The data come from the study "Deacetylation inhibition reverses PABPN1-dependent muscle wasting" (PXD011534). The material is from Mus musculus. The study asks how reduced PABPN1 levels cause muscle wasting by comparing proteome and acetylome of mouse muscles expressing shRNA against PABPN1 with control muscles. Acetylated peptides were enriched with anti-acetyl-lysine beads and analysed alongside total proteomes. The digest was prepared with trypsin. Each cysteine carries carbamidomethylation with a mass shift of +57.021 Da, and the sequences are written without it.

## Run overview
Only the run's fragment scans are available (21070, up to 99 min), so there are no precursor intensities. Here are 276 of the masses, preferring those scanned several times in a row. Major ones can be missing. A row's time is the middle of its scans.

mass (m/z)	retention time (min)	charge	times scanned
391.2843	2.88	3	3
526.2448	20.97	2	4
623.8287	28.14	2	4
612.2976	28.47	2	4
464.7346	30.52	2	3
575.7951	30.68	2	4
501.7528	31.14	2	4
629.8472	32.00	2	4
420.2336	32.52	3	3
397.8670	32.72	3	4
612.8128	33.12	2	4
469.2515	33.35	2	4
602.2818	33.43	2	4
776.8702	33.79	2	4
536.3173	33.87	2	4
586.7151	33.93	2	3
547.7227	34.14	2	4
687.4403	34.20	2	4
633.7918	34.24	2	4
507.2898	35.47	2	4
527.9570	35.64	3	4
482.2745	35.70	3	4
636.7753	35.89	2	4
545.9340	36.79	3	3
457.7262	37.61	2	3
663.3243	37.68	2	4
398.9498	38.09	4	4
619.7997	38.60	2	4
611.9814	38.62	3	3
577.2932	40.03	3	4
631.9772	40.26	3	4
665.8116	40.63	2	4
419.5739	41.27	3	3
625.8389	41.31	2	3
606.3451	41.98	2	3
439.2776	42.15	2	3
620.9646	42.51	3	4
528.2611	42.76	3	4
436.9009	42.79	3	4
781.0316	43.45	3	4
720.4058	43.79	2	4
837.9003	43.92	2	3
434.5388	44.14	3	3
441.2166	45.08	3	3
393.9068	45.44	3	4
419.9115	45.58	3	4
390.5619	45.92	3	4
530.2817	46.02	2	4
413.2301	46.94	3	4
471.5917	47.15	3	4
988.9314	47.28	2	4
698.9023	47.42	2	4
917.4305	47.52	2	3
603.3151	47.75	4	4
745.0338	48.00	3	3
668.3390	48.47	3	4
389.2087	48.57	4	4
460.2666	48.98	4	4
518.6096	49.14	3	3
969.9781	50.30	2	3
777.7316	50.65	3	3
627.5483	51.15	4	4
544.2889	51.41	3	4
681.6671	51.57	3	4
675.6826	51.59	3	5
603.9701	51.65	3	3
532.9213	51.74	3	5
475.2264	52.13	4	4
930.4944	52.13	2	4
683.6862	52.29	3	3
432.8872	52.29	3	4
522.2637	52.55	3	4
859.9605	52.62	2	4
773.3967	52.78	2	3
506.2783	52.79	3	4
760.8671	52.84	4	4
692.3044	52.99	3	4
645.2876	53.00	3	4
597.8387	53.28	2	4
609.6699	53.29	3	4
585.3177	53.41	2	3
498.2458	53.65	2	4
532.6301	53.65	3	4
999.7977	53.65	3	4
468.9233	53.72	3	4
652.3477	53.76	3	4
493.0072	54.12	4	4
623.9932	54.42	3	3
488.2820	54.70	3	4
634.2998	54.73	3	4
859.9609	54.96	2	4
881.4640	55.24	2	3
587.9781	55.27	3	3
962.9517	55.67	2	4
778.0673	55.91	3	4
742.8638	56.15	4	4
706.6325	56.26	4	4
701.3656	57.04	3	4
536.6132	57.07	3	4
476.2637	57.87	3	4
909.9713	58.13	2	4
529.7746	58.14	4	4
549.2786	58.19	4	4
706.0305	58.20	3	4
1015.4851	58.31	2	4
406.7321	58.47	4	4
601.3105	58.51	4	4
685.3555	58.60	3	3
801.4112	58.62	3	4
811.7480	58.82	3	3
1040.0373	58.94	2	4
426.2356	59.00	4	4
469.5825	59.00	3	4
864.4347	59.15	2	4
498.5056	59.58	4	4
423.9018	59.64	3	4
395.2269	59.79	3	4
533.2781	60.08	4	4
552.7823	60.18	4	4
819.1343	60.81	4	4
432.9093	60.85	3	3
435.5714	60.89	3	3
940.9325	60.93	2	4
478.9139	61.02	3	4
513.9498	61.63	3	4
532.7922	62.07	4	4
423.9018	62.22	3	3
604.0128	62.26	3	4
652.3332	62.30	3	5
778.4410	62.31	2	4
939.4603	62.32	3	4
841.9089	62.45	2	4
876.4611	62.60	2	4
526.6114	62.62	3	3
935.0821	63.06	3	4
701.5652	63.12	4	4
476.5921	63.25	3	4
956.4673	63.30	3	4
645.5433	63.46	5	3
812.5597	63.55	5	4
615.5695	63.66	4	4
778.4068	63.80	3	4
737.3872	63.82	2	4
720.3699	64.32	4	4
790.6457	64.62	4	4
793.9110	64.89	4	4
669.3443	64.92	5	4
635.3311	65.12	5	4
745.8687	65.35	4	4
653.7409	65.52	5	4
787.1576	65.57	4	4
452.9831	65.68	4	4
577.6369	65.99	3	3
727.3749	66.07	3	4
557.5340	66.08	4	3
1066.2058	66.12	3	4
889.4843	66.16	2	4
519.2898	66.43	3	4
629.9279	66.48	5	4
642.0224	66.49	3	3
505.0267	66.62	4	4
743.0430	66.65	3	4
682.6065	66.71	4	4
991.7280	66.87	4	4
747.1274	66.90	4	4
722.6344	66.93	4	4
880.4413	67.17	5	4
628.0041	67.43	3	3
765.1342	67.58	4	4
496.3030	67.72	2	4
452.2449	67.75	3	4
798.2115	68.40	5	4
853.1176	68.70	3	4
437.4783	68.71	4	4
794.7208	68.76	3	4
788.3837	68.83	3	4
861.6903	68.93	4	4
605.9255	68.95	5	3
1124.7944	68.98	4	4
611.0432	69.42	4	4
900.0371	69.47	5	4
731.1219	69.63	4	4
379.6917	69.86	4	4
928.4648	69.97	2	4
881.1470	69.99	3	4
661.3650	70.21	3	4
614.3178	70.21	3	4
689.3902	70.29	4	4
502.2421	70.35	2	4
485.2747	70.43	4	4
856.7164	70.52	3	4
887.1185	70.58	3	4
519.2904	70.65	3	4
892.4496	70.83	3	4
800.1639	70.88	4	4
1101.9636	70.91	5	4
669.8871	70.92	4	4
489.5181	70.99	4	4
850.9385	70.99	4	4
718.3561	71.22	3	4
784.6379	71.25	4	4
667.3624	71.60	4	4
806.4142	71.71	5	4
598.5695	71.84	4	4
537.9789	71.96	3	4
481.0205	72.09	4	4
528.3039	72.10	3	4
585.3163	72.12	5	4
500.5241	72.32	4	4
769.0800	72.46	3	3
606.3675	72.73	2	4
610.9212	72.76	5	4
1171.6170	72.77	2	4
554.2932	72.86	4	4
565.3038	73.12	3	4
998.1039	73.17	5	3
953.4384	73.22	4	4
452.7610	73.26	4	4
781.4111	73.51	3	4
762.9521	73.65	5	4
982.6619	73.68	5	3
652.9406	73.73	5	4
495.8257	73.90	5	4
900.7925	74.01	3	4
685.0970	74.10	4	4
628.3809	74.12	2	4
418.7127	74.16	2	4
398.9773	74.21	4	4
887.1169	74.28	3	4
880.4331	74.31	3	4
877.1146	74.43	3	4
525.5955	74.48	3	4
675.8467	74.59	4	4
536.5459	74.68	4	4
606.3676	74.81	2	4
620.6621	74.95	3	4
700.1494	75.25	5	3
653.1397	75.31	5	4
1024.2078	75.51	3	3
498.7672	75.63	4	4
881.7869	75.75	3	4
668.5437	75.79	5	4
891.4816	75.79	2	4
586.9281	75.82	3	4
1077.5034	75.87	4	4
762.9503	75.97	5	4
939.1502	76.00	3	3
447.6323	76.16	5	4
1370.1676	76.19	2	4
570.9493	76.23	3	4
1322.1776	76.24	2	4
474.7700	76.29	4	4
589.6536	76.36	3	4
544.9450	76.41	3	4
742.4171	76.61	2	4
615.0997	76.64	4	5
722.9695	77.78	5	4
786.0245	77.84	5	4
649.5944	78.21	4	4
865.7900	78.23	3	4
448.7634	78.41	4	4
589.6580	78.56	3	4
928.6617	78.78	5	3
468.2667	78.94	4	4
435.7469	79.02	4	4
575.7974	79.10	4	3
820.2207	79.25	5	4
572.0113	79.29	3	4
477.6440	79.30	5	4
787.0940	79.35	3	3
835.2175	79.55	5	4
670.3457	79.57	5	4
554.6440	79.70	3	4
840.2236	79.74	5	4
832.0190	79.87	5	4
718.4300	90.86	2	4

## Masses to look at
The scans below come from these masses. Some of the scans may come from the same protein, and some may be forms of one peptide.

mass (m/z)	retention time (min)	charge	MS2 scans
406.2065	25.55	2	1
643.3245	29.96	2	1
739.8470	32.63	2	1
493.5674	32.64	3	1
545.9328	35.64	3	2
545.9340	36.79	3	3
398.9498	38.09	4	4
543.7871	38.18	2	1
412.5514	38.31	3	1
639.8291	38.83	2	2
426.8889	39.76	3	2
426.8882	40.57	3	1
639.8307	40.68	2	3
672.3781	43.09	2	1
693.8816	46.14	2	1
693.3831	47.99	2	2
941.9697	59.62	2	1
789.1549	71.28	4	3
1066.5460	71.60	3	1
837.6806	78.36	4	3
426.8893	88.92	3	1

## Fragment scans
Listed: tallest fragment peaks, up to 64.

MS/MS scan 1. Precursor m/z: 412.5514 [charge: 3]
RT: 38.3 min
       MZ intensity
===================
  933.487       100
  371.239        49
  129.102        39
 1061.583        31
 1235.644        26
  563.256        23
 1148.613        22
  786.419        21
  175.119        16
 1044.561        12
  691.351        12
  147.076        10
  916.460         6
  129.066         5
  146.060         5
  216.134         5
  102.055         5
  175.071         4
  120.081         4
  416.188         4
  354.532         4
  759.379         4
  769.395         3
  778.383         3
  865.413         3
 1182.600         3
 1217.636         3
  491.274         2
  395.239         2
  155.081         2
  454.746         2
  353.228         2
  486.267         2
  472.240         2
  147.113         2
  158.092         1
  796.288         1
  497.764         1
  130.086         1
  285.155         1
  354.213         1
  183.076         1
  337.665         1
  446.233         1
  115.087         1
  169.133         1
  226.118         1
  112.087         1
Candidate peptides:
1. SSKFGSRDPVR	strong, 90%
Annotation: 112.087 (imm R-NH3); 120.081 (imm F); 147.076 (a2); 158.092 (y1-NH3); 175.071 (b2); 175.119 (y1); 216.134 (int(SK)); 285.155 (b3-H2O); 353.228 (y3-H2O); 354.213 (y3-NH3); 354.532 (y9+++); 371.239 (y3); 416.188 (int(GSRD)); 486.267 (y4); 769.395 (y7-NH3); 786.419 (y7); 865.413 (b8); 916.460 (y8-NH3); 933.487 (y8); 1044.561 (y9-NH3); 1061.583 (y9); 1148.613 (y10); 1235.644 (precursor)

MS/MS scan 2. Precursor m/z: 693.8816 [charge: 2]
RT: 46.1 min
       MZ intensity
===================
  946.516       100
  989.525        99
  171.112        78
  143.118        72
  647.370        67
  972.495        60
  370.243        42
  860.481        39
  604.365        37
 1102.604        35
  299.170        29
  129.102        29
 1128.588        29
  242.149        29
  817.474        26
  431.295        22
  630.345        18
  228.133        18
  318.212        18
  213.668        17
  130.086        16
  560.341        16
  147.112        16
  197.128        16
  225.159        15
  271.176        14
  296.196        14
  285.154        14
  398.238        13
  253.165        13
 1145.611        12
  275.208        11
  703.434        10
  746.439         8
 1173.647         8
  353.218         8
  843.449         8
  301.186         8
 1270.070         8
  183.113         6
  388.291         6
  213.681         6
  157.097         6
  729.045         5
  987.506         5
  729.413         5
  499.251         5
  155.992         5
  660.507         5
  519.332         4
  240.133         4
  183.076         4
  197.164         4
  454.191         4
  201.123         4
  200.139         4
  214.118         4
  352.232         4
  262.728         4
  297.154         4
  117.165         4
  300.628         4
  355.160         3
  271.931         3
Candidate peptides:
1. GLAGVENVSELK[Carbamyl]K	strong, 90%
Annotation: 129.102 (y1-H2O); 130.086 (y1-NH3); 143.118 (a2); 147.112 (y1); 157.097 (int(GV)); 171.112 (b2); 214.118 (int(NV)); 228.133 (int(AGV)); 242.149 (b3); 271.176 (a4); 299.170 (b4); 301.186 (y2-NH3); 318.212 (y2); 370.243 (a5); 398.238 (b5); 431.295 (y3); 560.341 (y4); 630.345 (y5-NH3); 647.370 (y5); 729.413 (y6-NH3); 746.439 (y6); 843.449 (y7-NH3); 860.481 (y7); 972.495 (y8-NH3); 989.525 (y8); 1128.588 (y10-NH3); 1145.611 (y10)

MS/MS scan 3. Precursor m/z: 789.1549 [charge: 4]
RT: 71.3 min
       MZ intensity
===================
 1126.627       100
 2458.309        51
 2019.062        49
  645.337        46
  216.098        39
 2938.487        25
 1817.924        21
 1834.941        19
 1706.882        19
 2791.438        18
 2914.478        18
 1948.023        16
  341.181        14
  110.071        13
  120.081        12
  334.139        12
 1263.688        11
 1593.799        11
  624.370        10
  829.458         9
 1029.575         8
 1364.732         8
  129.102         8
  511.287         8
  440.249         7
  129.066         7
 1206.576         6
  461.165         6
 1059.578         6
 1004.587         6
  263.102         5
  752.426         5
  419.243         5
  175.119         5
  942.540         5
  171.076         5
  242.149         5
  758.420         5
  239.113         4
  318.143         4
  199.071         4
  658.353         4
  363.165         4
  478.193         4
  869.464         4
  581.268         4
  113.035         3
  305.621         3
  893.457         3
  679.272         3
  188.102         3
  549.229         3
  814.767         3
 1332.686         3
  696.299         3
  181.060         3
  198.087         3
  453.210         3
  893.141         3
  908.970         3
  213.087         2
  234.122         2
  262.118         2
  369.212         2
Candidate peptides:
1. TNFDAFPDKVAIQLNDTHPSLAIPELMR	very strong, 99%
Annotation: 110.071 (imm H); 120.081 (imm F); 175.119 (y1); 188.102 (a2); 198.087 (b2-H2O); 199.071 (b2-NH3); 213.087 (int(PD)); 216.098 (b2); 234.122 (int(NF-CO)); 239.113 (int(TH)); 242.149 (int(IQ)); 262.118 (int(NF)); 263.102 (int(FD)); 334.139 (int(FDA)); 341.181 (int(PDK)); 363.165 (b3); 369.212 (int(PSLA)); 419.243 (y3); 440.249 (int(PDKV)); 461.165 (b4-NH3); 478.193 (b4); 511.287 (int(PDKVA)); 549.229 (b5); 624.370 (int(PDKVAI)); 645.337 (y5); 679.272 (b6-NH3); 696.299 (b6); 758.420 (y6); 829.458 (y7); 908.970 (y16-H2O++); 942.540 (y8); 1029.575 (y9); 1059.578 (y19++); 1126.627 (y10); 1206.576 (b11); 1263.688 (y11); 1364.732 (y12); 1593.799 (y14); 1706.882 (y15); 1817.924 (y16-NH3); 1834.941 (y16); 1948.023 (y17); 2019.062 (y18); 2458.309 (y22); 2791.438 (y25); 2938.487 (y26)

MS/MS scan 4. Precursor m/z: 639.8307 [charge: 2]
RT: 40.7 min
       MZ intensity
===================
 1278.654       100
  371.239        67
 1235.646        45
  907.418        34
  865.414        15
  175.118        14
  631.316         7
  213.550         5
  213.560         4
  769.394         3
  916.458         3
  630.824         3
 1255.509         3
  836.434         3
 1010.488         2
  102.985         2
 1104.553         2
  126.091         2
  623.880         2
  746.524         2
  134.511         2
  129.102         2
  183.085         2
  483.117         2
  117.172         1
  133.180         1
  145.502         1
Candidate peptides:
1. SSK[Acetyl]FGSRDPVR at M+1	very weak, 35%
Annotation: 126.091 (imm K(ac)-NH3); 175.118 (y1); 371.239 (y3); 630.824 (precursor-NH3++); 769.394 (y7-NH3); 907.418 (b8); 916.458 (y8-NH3)

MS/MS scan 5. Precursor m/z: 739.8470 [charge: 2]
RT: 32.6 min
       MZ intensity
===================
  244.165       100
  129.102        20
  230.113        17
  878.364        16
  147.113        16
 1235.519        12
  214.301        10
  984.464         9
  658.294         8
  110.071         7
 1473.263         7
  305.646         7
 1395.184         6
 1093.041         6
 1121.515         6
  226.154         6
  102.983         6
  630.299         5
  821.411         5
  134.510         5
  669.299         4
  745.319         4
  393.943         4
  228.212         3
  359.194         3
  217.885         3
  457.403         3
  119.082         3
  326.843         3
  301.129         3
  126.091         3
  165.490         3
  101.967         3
Candidate peptides:
1. TQQHYYEK[Acetyl]DPK	very strong, 99%
Annotation: 110.071 (imm H); 126.091 (imm K(ac)-NH3); 129.102 (y1-H2O); 147.113 (y1); 226.154 (y2-H2O); 230.113 (b2); 244.165 (y2); 301.129 (int(HY)); 359.194 (y3); 630.299 (a5); 658.294 (b5); 821.411 (y6); 984.464 (y7); 1121.515 (y8); 1235.519 (b9)

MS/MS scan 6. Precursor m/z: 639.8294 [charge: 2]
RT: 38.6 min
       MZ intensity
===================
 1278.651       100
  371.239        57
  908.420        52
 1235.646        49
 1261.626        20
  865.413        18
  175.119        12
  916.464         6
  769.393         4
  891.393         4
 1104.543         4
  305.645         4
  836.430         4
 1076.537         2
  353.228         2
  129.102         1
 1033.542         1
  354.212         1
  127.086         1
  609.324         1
Candidate peptides:
1. SSK[Carbamyl]FGSRDPVR	very weak, 35%
Annotation: 175.119 (y1); 353.228 (y3-H2O); 354.212 (y3-NH3); 371.239 (y3); 769.393 (y7-NH3); 891.393 (b8-NH3); 908.420 (b8); 916.464 (y8-NH3); 1104.543 (b10); 1278.651 (precursor)

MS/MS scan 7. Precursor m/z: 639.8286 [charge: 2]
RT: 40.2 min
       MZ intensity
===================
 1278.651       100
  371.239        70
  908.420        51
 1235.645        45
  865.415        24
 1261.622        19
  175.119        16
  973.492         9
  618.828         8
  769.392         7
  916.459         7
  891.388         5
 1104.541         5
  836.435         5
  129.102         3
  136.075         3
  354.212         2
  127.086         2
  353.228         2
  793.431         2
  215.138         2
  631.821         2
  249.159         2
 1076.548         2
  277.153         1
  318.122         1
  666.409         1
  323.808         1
Candidate peptides:
1. SSK[Carbamyl]FGSRDPVR	very weak, 35%
Annotation: 175.119 (y1); 353.228 (y3-H2O); 354.212 (y3-NH3); 371.239 (y3); 769.392 (y7-NH3); 891.388 (b8-NH3); 908.420 (b8); 916.459 (y8-NH3); 1076.548 (a10); 1104.541 (b10); 1278.651 (precursor)

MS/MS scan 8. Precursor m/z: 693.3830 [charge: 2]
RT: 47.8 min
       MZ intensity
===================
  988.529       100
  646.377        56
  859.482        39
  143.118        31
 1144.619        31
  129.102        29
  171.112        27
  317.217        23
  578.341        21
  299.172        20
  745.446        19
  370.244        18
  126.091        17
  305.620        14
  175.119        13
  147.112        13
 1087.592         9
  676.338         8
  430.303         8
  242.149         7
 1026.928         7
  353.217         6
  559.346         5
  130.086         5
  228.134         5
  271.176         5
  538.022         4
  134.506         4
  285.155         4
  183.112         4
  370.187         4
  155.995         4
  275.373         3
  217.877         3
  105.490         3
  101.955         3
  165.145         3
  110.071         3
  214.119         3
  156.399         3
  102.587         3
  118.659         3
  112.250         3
Relative to scan 2, the neutral mass is about 1.00 Da lighter. The peaks in common include scan 2's b2, b3, b4 and y1. Shifted by that mass: that scan's y2 to 317.217, y3 to 430.303, y4 to 559.346, y5 to 646.377, y6 to 745.446.
Candidate peptides:
1. GLAGVENVSELK[Acetyl]K	very strong, 99%
Annotation: 126.091 (imm K(ac)-NH3); 129.102 (y1-H2O); 130.086 (y1-NH3); 143.118 (a2); 147.112 (y1); 171.112 (b2); 214.119 (int(NV)); 228.134 (int(AGV)); 242.149 (b3); 271.176 (a4); 299.172 (b4); 317.217 (y2); 430.303 (y3); 559.346 (y4); 646.377 (y5); 745.446 (y6); 859.482 (y7); 988.529 (y8); 1087.592 (y9); 1144.619 (y10)

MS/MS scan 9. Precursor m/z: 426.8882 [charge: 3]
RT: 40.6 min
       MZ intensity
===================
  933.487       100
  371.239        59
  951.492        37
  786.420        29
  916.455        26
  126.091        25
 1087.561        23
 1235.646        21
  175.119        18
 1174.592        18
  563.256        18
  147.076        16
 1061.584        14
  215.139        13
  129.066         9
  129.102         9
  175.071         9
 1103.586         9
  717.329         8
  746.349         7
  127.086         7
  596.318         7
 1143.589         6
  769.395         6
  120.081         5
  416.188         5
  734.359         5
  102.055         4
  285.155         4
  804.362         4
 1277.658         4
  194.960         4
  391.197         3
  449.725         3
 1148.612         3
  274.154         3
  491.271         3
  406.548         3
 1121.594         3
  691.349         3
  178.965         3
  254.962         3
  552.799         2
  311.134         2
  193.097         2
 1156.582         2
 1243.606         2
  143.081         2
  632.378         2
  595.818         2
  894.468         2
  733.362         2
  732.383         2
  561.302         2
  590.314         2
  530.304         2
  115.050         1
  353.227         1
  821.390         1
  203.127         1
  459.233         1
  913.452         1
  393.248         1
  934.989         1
Candidate peptides:
1. SSK[Acetyl]FGSRDPVR at M+1	strong, 90%
Annotation: 120.081 (imm F); 126.091 (imm K(ac)-NH3); 147.076 (a2); 175.071 (b2); 175.119 (y1); 353.227 (y3-H2O); 371.239 (y3); 416.188 (int(GSRD)); 595.818 (y10++); 596.318 (y10++ isotope); 769.395 (y7-NH3); 786.420 (y7); 916.455 (y8-NH3); 933.487 (y8); 1103.586 (y9); 1277.658 (precursor)

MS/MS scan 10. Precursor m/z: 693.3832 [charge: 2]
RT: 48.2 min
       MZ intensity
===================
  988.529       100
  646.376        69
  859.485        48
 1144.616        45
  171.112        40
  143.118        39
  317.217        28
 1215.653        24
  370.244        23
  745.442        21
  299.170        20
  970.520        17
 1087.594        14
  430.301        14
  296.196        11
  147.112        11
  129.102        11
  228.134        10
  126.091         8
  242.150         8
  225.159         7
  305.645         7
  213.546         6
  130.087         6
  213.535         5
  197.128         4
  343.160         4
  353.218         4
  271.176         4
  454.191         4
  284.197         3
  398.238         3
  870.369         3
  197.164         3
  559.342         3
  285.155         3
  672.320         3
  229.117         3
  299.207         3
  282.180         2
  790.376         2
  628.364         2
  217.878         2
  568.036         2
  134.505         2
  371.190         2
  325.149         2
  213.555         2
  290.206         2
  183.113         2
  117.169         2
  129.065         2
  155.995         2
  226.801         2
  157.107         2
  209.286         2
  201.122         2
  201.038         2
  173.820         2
Same precursor as scan 8 and at about the same time. Shared peaks include scan 8's y3, y4, y5, y6, y7, y8, y9 and y10.
Candidate peptides:
1. GLAGVENVSELK[Acetyl]K	very strong, 99%
Annotation: 126.091 (imm K(ac)-NH3); 129.065 (int(AG)); 129.102 (y1-H2O); 130.087 (y1-NH3); 143.118 (a2); 147.112 (y1); 171.112 (b2); 201.122 (int(VE-CO)); 228.134 (int(AGV)); 229.117 (int(VE)); 242.150 (b3); 271.176 (a4); 284.197 (int(LK[Acetyl])); 299.170 (b4); 299.207 (y2-H2O); 317.217 (y2); 325.149 (int(VEN-H2O)); 343.160 (int(VEN)); 370.244 (a5); 398.238 (b5); 430.301 (y3); 559.342 (y4); 628.364 (y5-H2O); 646.376 (y5); 745.442 (y6); 859.485 (y7); 970.520 (y8-H2O); 988.529 (y8); 1087.594 (y9); 1144.616 (y10); 1215.653 (y11)

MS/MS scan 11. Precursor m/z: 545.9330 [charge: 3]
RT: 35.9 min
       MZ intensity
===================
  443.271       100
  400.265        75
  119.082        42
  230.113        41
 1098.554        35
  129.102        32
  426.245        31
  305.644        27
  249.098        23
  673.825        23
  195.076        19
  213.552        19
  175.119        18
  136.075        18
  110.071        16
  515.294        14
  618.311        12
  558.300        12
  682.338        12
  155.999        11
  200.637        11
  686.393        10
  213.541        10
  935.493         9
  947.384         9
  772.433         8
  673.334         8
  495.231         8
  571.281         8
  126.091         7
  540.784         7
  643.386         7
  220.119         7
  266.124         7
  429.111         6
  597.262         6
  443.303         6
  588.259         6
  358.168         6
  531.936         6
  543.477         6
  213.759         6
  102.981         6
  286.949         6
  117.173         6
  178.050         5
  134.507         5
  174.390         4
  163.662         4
Candidate peptides:
1. [Acetyl]-TQQHYYEKDPKR at M+1	strong, 95%
Annotation: 110.071 (imm H); 136.075 (imm Y); 175.119 (y1); 200.637 (y3++); 400.265 (y3); 515.294 (y4); 618.311 (y9++); 643.386 (y5); 673.334 (y10-H2O++); 673.825 (y10-NH3++); 682.338 (y10++); 772.433 (y6); 935.493 (y7); 1098.554 (y8)

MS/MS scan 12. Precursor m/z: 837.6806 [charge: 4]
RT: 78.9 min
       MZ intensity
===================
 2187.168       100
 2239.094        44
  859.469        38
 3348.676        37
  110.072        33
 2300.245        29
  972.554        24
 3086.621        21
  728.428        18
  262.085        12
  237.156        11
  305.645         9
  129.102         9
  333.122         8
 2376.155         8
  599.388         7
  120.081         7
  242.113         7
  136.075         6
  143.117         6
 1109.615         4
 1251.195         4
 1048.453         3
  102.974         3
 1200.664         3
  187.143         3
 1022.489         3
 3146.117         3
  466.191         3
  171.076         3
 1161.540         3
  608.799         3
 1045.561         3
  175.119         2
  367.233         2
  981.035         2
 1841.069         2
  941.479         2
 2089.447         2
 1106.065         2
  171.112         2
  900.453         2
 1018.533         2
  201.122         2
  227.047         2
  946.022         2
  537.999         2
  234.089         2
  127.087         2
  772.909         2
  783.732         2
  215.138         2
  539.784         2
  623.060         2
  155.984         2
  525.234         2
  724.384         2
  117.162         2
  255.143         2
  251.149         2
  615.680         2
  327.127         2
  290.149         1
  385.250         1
Candidate peptides:
1. TCAYTNHTVLPEALERWPVHLMETLLPR	strong, 90%
Annotation: 110.072 (imm H); 136.075 (imm Y); 175.119 (y1); 187.143 (int(TL-CO)); 201.122 (int(TV)); 215.138 (int(TL)); 234.089 (a2); 251.149 (int(HL)); 255.143 (y2-NH3); 262.085 (b2); 333.122 (b3); 385.250 (y3); 466.191 (b8-H2O++); 599.388 (y5); 728.428 (y6); 859.469 (y7); 972.554 (y8); 981.035 (y16++); 1045.561 (y17++); 1048.453 (b9); 1109.615 (y9); 1161.540 (b10); 2187.168 (y18); 2239.094 (b19); 2300.245 (y19); 2376.155 (b20); 3086.621 (y26)

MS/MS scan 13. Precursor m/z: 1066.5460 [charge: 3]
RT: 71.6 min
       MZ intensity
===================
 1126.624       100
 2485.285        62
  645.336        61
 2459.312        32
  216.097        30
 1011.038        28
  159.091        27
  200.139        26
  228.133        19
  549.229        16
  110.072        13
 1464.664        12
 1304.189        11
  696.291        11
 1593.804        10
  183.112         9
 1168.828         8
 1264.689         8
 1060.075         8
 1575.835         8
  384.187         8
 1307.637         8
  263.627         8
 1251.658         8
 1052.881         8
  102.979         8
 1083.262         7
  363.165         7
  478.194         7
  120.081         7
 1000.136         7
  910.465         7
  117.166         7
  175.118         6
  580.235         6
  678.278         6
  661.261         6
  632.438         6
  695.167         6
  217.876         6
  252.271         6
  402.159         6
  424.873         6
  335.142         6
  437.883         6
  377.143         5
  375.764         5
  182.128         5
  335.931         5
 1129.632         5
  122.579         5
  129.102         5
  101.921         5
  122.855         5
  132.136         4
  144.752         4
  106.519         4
Candidate peptides:
1. TNFDAFPDK[Acetyl]VAIQLNDTHPSLAIPELMR at M+2	strong, 85%
Annotation: 110.072 (imm H); 120.081 (imm F); 175.118 (y1); 216.097 (b2); 363.165 (b3); 377.143 (int(NFD)); 478.194 (b4); 549.229 (b5); 645.336 (y5); 696.291 (b6); 1126.624 (y10); 1593.804 (y14)

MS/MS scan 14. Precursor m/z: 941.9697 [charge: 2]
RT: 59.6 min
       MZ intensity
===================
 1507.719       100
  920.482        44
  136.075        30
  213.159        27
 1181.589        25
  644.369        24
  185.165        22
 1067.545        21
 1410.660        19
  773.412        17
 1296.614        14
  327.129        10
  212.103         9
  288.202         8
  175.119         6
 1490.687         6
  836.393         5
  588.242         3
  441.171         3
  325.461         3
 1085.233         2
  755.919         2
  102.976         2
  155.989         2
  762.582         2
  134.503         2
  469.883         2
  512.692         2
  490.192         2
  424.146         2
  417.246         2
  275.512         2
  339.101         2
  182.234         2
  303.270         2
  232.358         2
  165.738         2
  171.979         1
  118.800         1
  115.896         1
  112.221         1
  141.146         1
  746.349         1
Candidate peptides:
1. VLYPNDNFFEGK[Acetyl]ELR	very strong, 99%
Annotation: 136.075 (imm Y); 175.119 (y1); 185.165 (a2); 212.103 (int(PN)); 213.159 (b2); 288.202 (y2); 327.129 (int(PND)); 417.246 (y3); 441.171 (int(PNDN)); 490.192 (int(YPND)); 588.242 (int(PNDNF)); 644.369 (y5); 773.412 (y6); 920.482 (y7); 1067.545 (y8); 1181.589 (y9); 1410.660 (y11); 1490.687 (y12-NH3); 1507.719 (y12)

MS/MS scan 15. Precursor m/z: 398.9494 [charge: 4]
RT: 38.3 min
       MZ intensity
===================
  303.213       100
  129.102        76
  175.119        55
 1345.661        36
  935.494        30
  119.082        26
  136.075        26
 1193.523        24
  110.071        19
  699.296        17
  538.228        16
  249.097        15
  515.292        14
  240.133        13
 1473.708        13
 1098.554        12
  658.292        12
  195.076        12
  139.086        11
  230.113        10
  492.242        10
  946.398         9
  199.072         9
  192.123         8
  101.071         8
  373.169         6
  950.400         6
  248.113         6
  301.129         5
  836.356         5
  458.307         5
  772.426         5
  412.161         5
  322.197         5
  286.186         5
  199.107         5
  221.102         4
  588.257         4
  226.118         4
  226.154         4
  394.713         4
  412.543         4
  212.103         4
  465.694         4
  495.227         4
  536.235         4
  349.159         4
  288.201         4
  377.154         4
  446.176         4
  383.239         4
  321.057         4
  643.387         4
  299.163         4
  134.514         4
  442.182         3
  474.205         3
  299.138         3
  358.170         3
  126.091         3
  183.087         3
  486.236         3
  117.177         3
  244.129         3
Against scan 5, this peptide measures about 114.09 Da heavier. Recurring here: scan 5's b2 and b5. Shifted by that mass: scan 5's y6 to 935.494 (y7 here), y7 to 1098.554 (y8 here).
Candidate peptides:
1. TQQHYYEKDPKR	very strong, 99%
Annotation: 101.071 (imm Q); 110.071 (imm H); 136.075 (imm Y); 175.119 (y1); 192.123 (y3-NH3++); 212.103 (b2-H2O); 226.154 (int(PK)); 230.113 (b2); 244.129 (int(KD)); 286.186 (y2-NH3); 301.129 (int(HY)); 303.213 (y2); 322.197 (y5++); 358.170 (b3); 373.169 (int(EKD)); 383.239 (y3-NH3); 412.543 (y9+++); 495.227 (b4); 515.292 (y4); 536.235 (int(YEKD)); 588.257 (b9-H2O++); 643.387 (y5); 658.292 (b5); 772.426 (y6); 935.494 (y7); 950.400 (b7); 1098.554 (y8); 1193.523 (b9); 1345.661 (y10-H2O); 1473.708 (y11-H2O)

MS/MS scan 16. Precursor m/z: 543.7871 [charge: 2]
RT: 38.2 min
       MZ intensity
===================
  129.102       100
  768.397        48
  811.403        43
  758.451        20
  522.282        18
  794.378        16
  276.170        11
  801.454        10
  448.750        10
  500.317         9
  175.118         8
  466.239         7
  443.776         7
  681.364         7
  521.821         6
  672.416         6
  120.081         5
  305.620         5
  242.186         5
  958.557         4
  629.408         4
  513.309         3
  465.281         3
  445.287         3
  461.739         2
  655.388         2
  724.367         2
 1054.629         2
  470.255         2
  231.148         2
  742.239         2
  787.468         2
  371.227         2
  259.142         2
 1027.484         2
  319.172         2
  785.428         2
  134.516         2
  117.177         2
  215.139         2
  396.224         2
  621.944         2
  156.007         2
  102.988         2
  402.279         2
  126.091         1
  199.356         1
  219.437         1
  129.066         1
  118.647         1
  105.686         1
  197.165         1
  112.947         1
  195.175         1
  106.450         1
Candidate peptides:
1. FKSSK[Carbamyl]FGSR	strong, 85%
Annotation: 120.081 (imm F); 175.118 (y1); 259.142 (b2-NH3); 276.170 (b2); 319.172 (y3); 461.739 (y8-NH3++); 466.239 (y4); 470.255 (y8++); 724.367 (y6); 768.397 (b6); 794.378 (y7-NH3); 811.403 (y7)

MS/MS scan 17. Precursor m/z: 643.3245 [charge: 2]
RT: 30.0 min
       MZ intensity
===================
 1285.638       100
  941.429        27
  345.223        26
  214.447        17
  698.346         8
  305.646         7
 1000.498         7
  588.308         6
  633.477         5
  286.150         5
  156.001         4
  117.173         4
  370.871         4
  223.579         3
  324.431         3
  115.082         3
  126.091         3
Candidate peptides:
1. [Acetyl]-SRPLSDQDK[Acetyl]R	strong, 90%
Annotation: 126.091 (imm K(ac)-NH3); 286.150 (b2); 345.223 (y2); 588.308 (y4); 698.346 (b6); 941.429 (b8); 1000.498 (y8); 1285.638 (precursor)

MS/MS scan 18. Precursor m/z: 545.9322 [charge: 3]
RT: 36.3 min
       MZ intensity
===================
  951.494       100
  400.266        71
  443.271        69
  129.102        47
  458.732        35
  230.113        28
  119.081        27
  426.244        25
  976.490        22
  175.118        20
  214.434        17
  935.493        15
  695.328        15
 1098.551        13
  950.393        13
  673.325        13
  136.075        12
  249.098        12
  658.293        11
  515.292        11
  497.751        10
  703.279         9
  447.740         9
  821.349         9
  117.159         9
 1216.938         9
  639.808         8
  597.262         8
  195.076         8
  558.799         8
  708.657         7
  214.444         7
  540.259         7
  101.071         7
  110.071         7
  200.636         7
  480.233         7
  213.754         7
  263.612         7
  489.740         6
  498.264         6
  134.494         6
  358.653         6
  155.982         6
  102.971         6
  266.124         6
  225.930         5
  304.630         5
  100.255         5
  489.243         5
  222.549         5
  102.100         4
Candidate peptides:
1. TQQHYYEK[Acetyl]DPKR at M+1	very strong, 99%
Annotation: 101.071 (imm Q); 110.071 (imm H); 136.075 (imm Y); 175.118 (y1); 200.636 (y3++); 230.113 (b2); 400.266 (y3); 498.264 (y4-NH3); 515.292 (y4); 658.293 (b5); 821.349 (b6); 950.393 (b7)

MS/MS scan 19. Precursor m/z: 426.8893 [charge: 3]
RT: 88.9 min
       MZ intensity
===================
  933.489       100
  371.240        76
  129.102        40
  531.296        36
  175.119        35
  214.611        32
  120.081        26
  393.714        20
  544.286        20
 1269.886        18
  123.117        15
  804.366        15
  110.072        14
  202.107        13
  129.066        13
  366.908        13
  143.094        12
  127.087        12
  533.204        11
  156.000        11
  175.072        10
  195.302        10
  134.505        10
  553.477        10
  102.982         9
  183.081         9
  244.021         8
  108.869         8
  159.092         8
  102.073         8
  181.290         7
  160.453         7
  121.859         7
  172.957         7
Candidate peptides:
1. SSK[Acetyl]FGSRDPVR at M+1	very strong, 98%
Annotation: 120.081 (imm F); 175.072 (b2); 175.119 (y1); 371.240 (y3); 393.714 (y7++); 933.489 (y8)

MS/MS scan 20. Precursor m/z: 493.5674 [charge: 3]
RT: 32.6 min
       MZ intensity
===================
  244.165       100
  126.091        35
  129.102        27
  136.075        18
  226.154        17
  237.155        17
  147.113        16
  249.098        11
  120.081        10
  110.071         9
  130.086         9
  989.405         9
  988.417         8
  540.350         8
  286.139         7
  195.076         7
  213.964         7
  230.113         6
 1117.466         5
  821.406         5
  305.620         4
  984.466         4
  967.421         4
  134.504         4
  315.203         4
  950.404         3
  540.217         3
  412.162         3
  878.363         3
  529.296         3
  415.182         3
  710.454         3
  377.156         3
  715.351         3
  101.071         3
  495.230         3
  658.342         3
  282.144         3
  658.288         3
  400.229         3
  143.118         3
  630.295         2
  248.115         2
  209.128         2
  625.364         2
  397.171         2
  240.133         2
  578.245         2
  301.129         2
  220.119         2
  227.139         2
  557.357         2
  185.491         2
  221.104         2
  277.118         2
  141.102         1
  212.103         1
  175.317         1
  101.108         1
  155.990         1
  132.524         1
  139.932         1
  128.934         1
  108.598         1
Same neutral mass as scan 5, at another charge and at about the same time. Shared peaks include that scan's b2, b5, y1, y2, y6 and y7.
Candidate peptides:
1. TQQHYYEK[Acetyl]DPK	very strong, 99%
Annotation: 101.071 (imm Q); 101.108 (imm K); 110.071 (imm H); 126.091 (imm K(ac)-NH3); 129.102 (y1-H2O); 130.086 (y1-NH3); 136.075 (imm Y); 143.118 (imm K(ac)); 147.113 (y1); 212.103 (b2-H2O); 226.154 (y2-H2O); 227.139 (y2-NH3); 230.113 (b2); 244.165 (y2); 248.115 (b4++); 286.139 (int(K[Acetyl]D)); 301.129 (int(HY)); 397.171 (int(EK[Acetyl]D-H2O)); 415.182 (int(EK[Acetyl]D)); 495.230 (b4); 529.296 (y4); 578.245 (int(YEK[Acetyl]D)); 630.295 (a5); 658.288 (b5); 658.342 (y5); 821.406 (y6); 950.404 (b7); 984.466 (y7)

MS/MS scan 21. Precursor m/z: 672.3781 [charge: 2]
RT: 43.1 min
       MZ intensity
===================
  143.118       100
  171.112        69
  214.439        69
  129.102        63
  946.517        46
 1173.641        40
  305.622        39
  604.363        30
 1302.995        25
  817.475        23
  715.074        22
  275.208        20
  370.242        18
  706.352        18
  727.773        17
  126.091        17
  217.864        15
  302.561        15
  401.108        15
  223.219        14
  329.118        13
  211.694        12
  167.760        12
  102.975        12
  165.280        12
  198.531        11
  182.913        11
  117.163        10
Compared with scan 8, this peptide measures about 42.01 Da lighter. Recurring here: scan 8's b2. Shifted by that mass: scan 8's y2 to 275.208, y5 to 604.363, y7 to 817.475, y8 to 946.517.
Candidate peptides:
1. GLAGVENVSELKK	strong, 90%
Annotation: 129.102 (y1-H2O); 143.118 (a2); 171.112 (b2); 275.208 (y2); 604.363 (y5); 817.475 (y7); 946.517 (y8); 1173.641 (y11)

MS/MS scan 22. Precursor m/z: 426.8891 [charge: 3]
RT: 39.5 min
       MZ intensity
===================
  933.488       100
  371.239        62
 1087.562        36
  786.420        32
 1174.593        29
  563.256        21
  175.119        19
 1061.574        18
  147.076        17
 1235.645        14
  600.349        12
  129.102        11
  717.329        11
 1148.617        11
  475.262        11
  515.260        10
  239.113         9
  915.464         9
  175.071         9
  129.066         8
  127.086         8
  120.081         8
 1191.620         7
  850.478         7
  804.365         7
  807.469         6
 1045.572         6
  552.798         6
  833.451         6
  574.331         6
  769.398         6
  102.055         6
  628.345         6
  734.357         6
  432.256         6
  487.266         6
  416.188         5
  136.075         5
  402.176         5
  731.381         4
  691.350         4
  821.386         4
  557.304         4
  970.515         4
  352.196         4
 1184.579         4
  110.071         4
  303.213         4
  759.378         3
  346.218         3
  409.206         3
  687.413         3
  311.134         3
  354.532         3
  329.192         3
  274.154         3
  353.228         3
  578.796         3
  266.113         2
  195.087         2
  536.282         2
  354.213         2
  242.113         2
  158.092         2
Against scan 1, this peptide measures about 43.01 Da heavier. Shared peaks include that scan's b2, y1, y3, y7 and y8. Shifted by that mass: scan 1's y10 to 1191.620.
Candidate peptides:
1. SSK[Carbamyl]FGSRDPVR	strong, 90%
Annotation: 120.081 (imm F); 147.076 (a2); 158.092 (y1-NH3); 175.071 (b2); 175.119 (y1); 353.228 (y3-H2O); 354.213 (y3-NH3); 371.239 (y3); 416.188 (int(GSRD)); 552.798 (y9++); 769.398 (y7-NH3); 786.420 (y7); 933.488 (y8); 1087.562 (y9-NH3); 1174.593 (y10-NH3); 1191.620 (y10)

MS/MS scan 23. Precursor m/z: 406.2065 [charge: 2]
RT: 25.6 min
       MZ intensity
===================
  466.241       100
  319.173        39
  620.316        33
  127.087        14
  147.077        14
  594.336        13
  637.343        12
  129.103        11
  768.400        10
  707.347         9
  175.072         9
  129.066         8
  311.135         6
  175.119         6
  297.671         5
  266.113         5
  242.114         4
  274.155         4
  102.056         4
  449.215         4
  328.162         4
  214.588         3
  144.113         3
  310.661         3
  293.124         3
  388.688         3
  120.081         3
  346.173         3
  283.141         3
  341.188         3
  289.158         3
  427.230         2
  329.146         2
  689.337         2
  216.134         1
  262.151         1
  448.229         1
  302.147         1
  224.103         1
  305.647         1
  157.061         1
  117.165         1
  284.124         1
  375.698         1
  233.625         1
Candidate peptides:
1. SSK[Acetyl]FGSR at M+1	strong, 85%
Annotation: 120.081 (imm F); 147.077 (a2); 157.061 (b2-H2O); 175.072 (b2); 175.119 (y1); 233.625 (y4++); 262.151 (y2); 302.147 (y3-NH3); 319.173 (y3); 448.229 (y4-H2O); 449.215 (y4-NH3); 466.241 (y4)

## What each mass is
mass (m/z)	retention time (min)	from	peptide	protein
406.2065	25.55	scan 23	SSK[Acetyl]FGSR at M+1	Pygm
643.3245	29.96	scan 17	[Acetyl]-SRPLSDQDK[Acetyl]R	Pygm
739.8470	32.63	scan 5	TQQHYYEK[Acetyl]DPK	Pygm
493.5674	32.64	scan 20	TQQHYYEK[Acetyl]DPK	Pygm
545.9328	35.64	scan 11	[Acetyl]-TQQHYYEKDPKR at M+1	Pygm
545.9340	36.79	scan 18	TQQHYYEK[Acetyl]DPKR at M+1	Pygm
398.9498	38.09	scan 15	TQQHYYEKDPKR	Pygm
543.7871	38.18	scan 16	FKSSK[Carbamyl]FGSR	Pygm
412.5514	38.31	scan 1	SSKFGSRDPVR	Pygm
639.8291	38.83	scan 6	SSK[Carbamyl]FGSRDPVR (only a guess)	Pygm, if the peptide is right
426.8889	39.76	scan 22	SSK[Carbamyl]FGSRDPVR	Pygm
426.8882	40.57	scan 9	SSK[Acetyl]FGSRDPVR at M+1	Pygm
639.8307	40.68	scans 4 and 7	SSK[Carbamyl]FGSRDPVR (only a guess)	Pygm, if the peptide is right
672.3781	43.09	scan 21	GLAGVENVSELKK	Pygm
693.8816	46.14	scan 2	GLAGVENVSELK[Carbamyl]K	Pygm
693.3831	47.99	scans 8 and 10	GLAGVENVSELK[Acetyl]K	Pygm
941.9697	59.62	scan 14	VLYPNDNFFEGK[Acetyl]ELR	Pygm (or a close relative)
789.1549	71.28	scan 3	TNFDAFPDKVAIQLNDTHPSLAIPELMR	Pygm
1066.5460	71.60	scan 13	TNFDAFPDK[Acetyl]VAIQLNDTHPSLAIPELMR at M+2	Pygm
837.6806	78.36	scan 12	TCAYTNHTVLPEALERWPVHLMETLLPR	Pygm
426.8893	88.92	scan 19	SSK[Acetyl]FGSRDPVR at M+1	Pygm

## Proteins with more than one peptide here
- Scans 1, 2, 3, 5, 8, 9, 10, 11, 12, 13, 14, 15, 16, 17, 18, 19, 20, 21, 22 and 23: 10 peptides of Glycogen phosphorylase, muscle form (Pygm, Q9WUB3). These scans cover residues 2-11, 18-30, 71-82, 279-293, 312-352 and 372-399 of its 842 residues. 1 of the peptides could also come from a close relative. Scans 4, 6 and 7 may belong here too.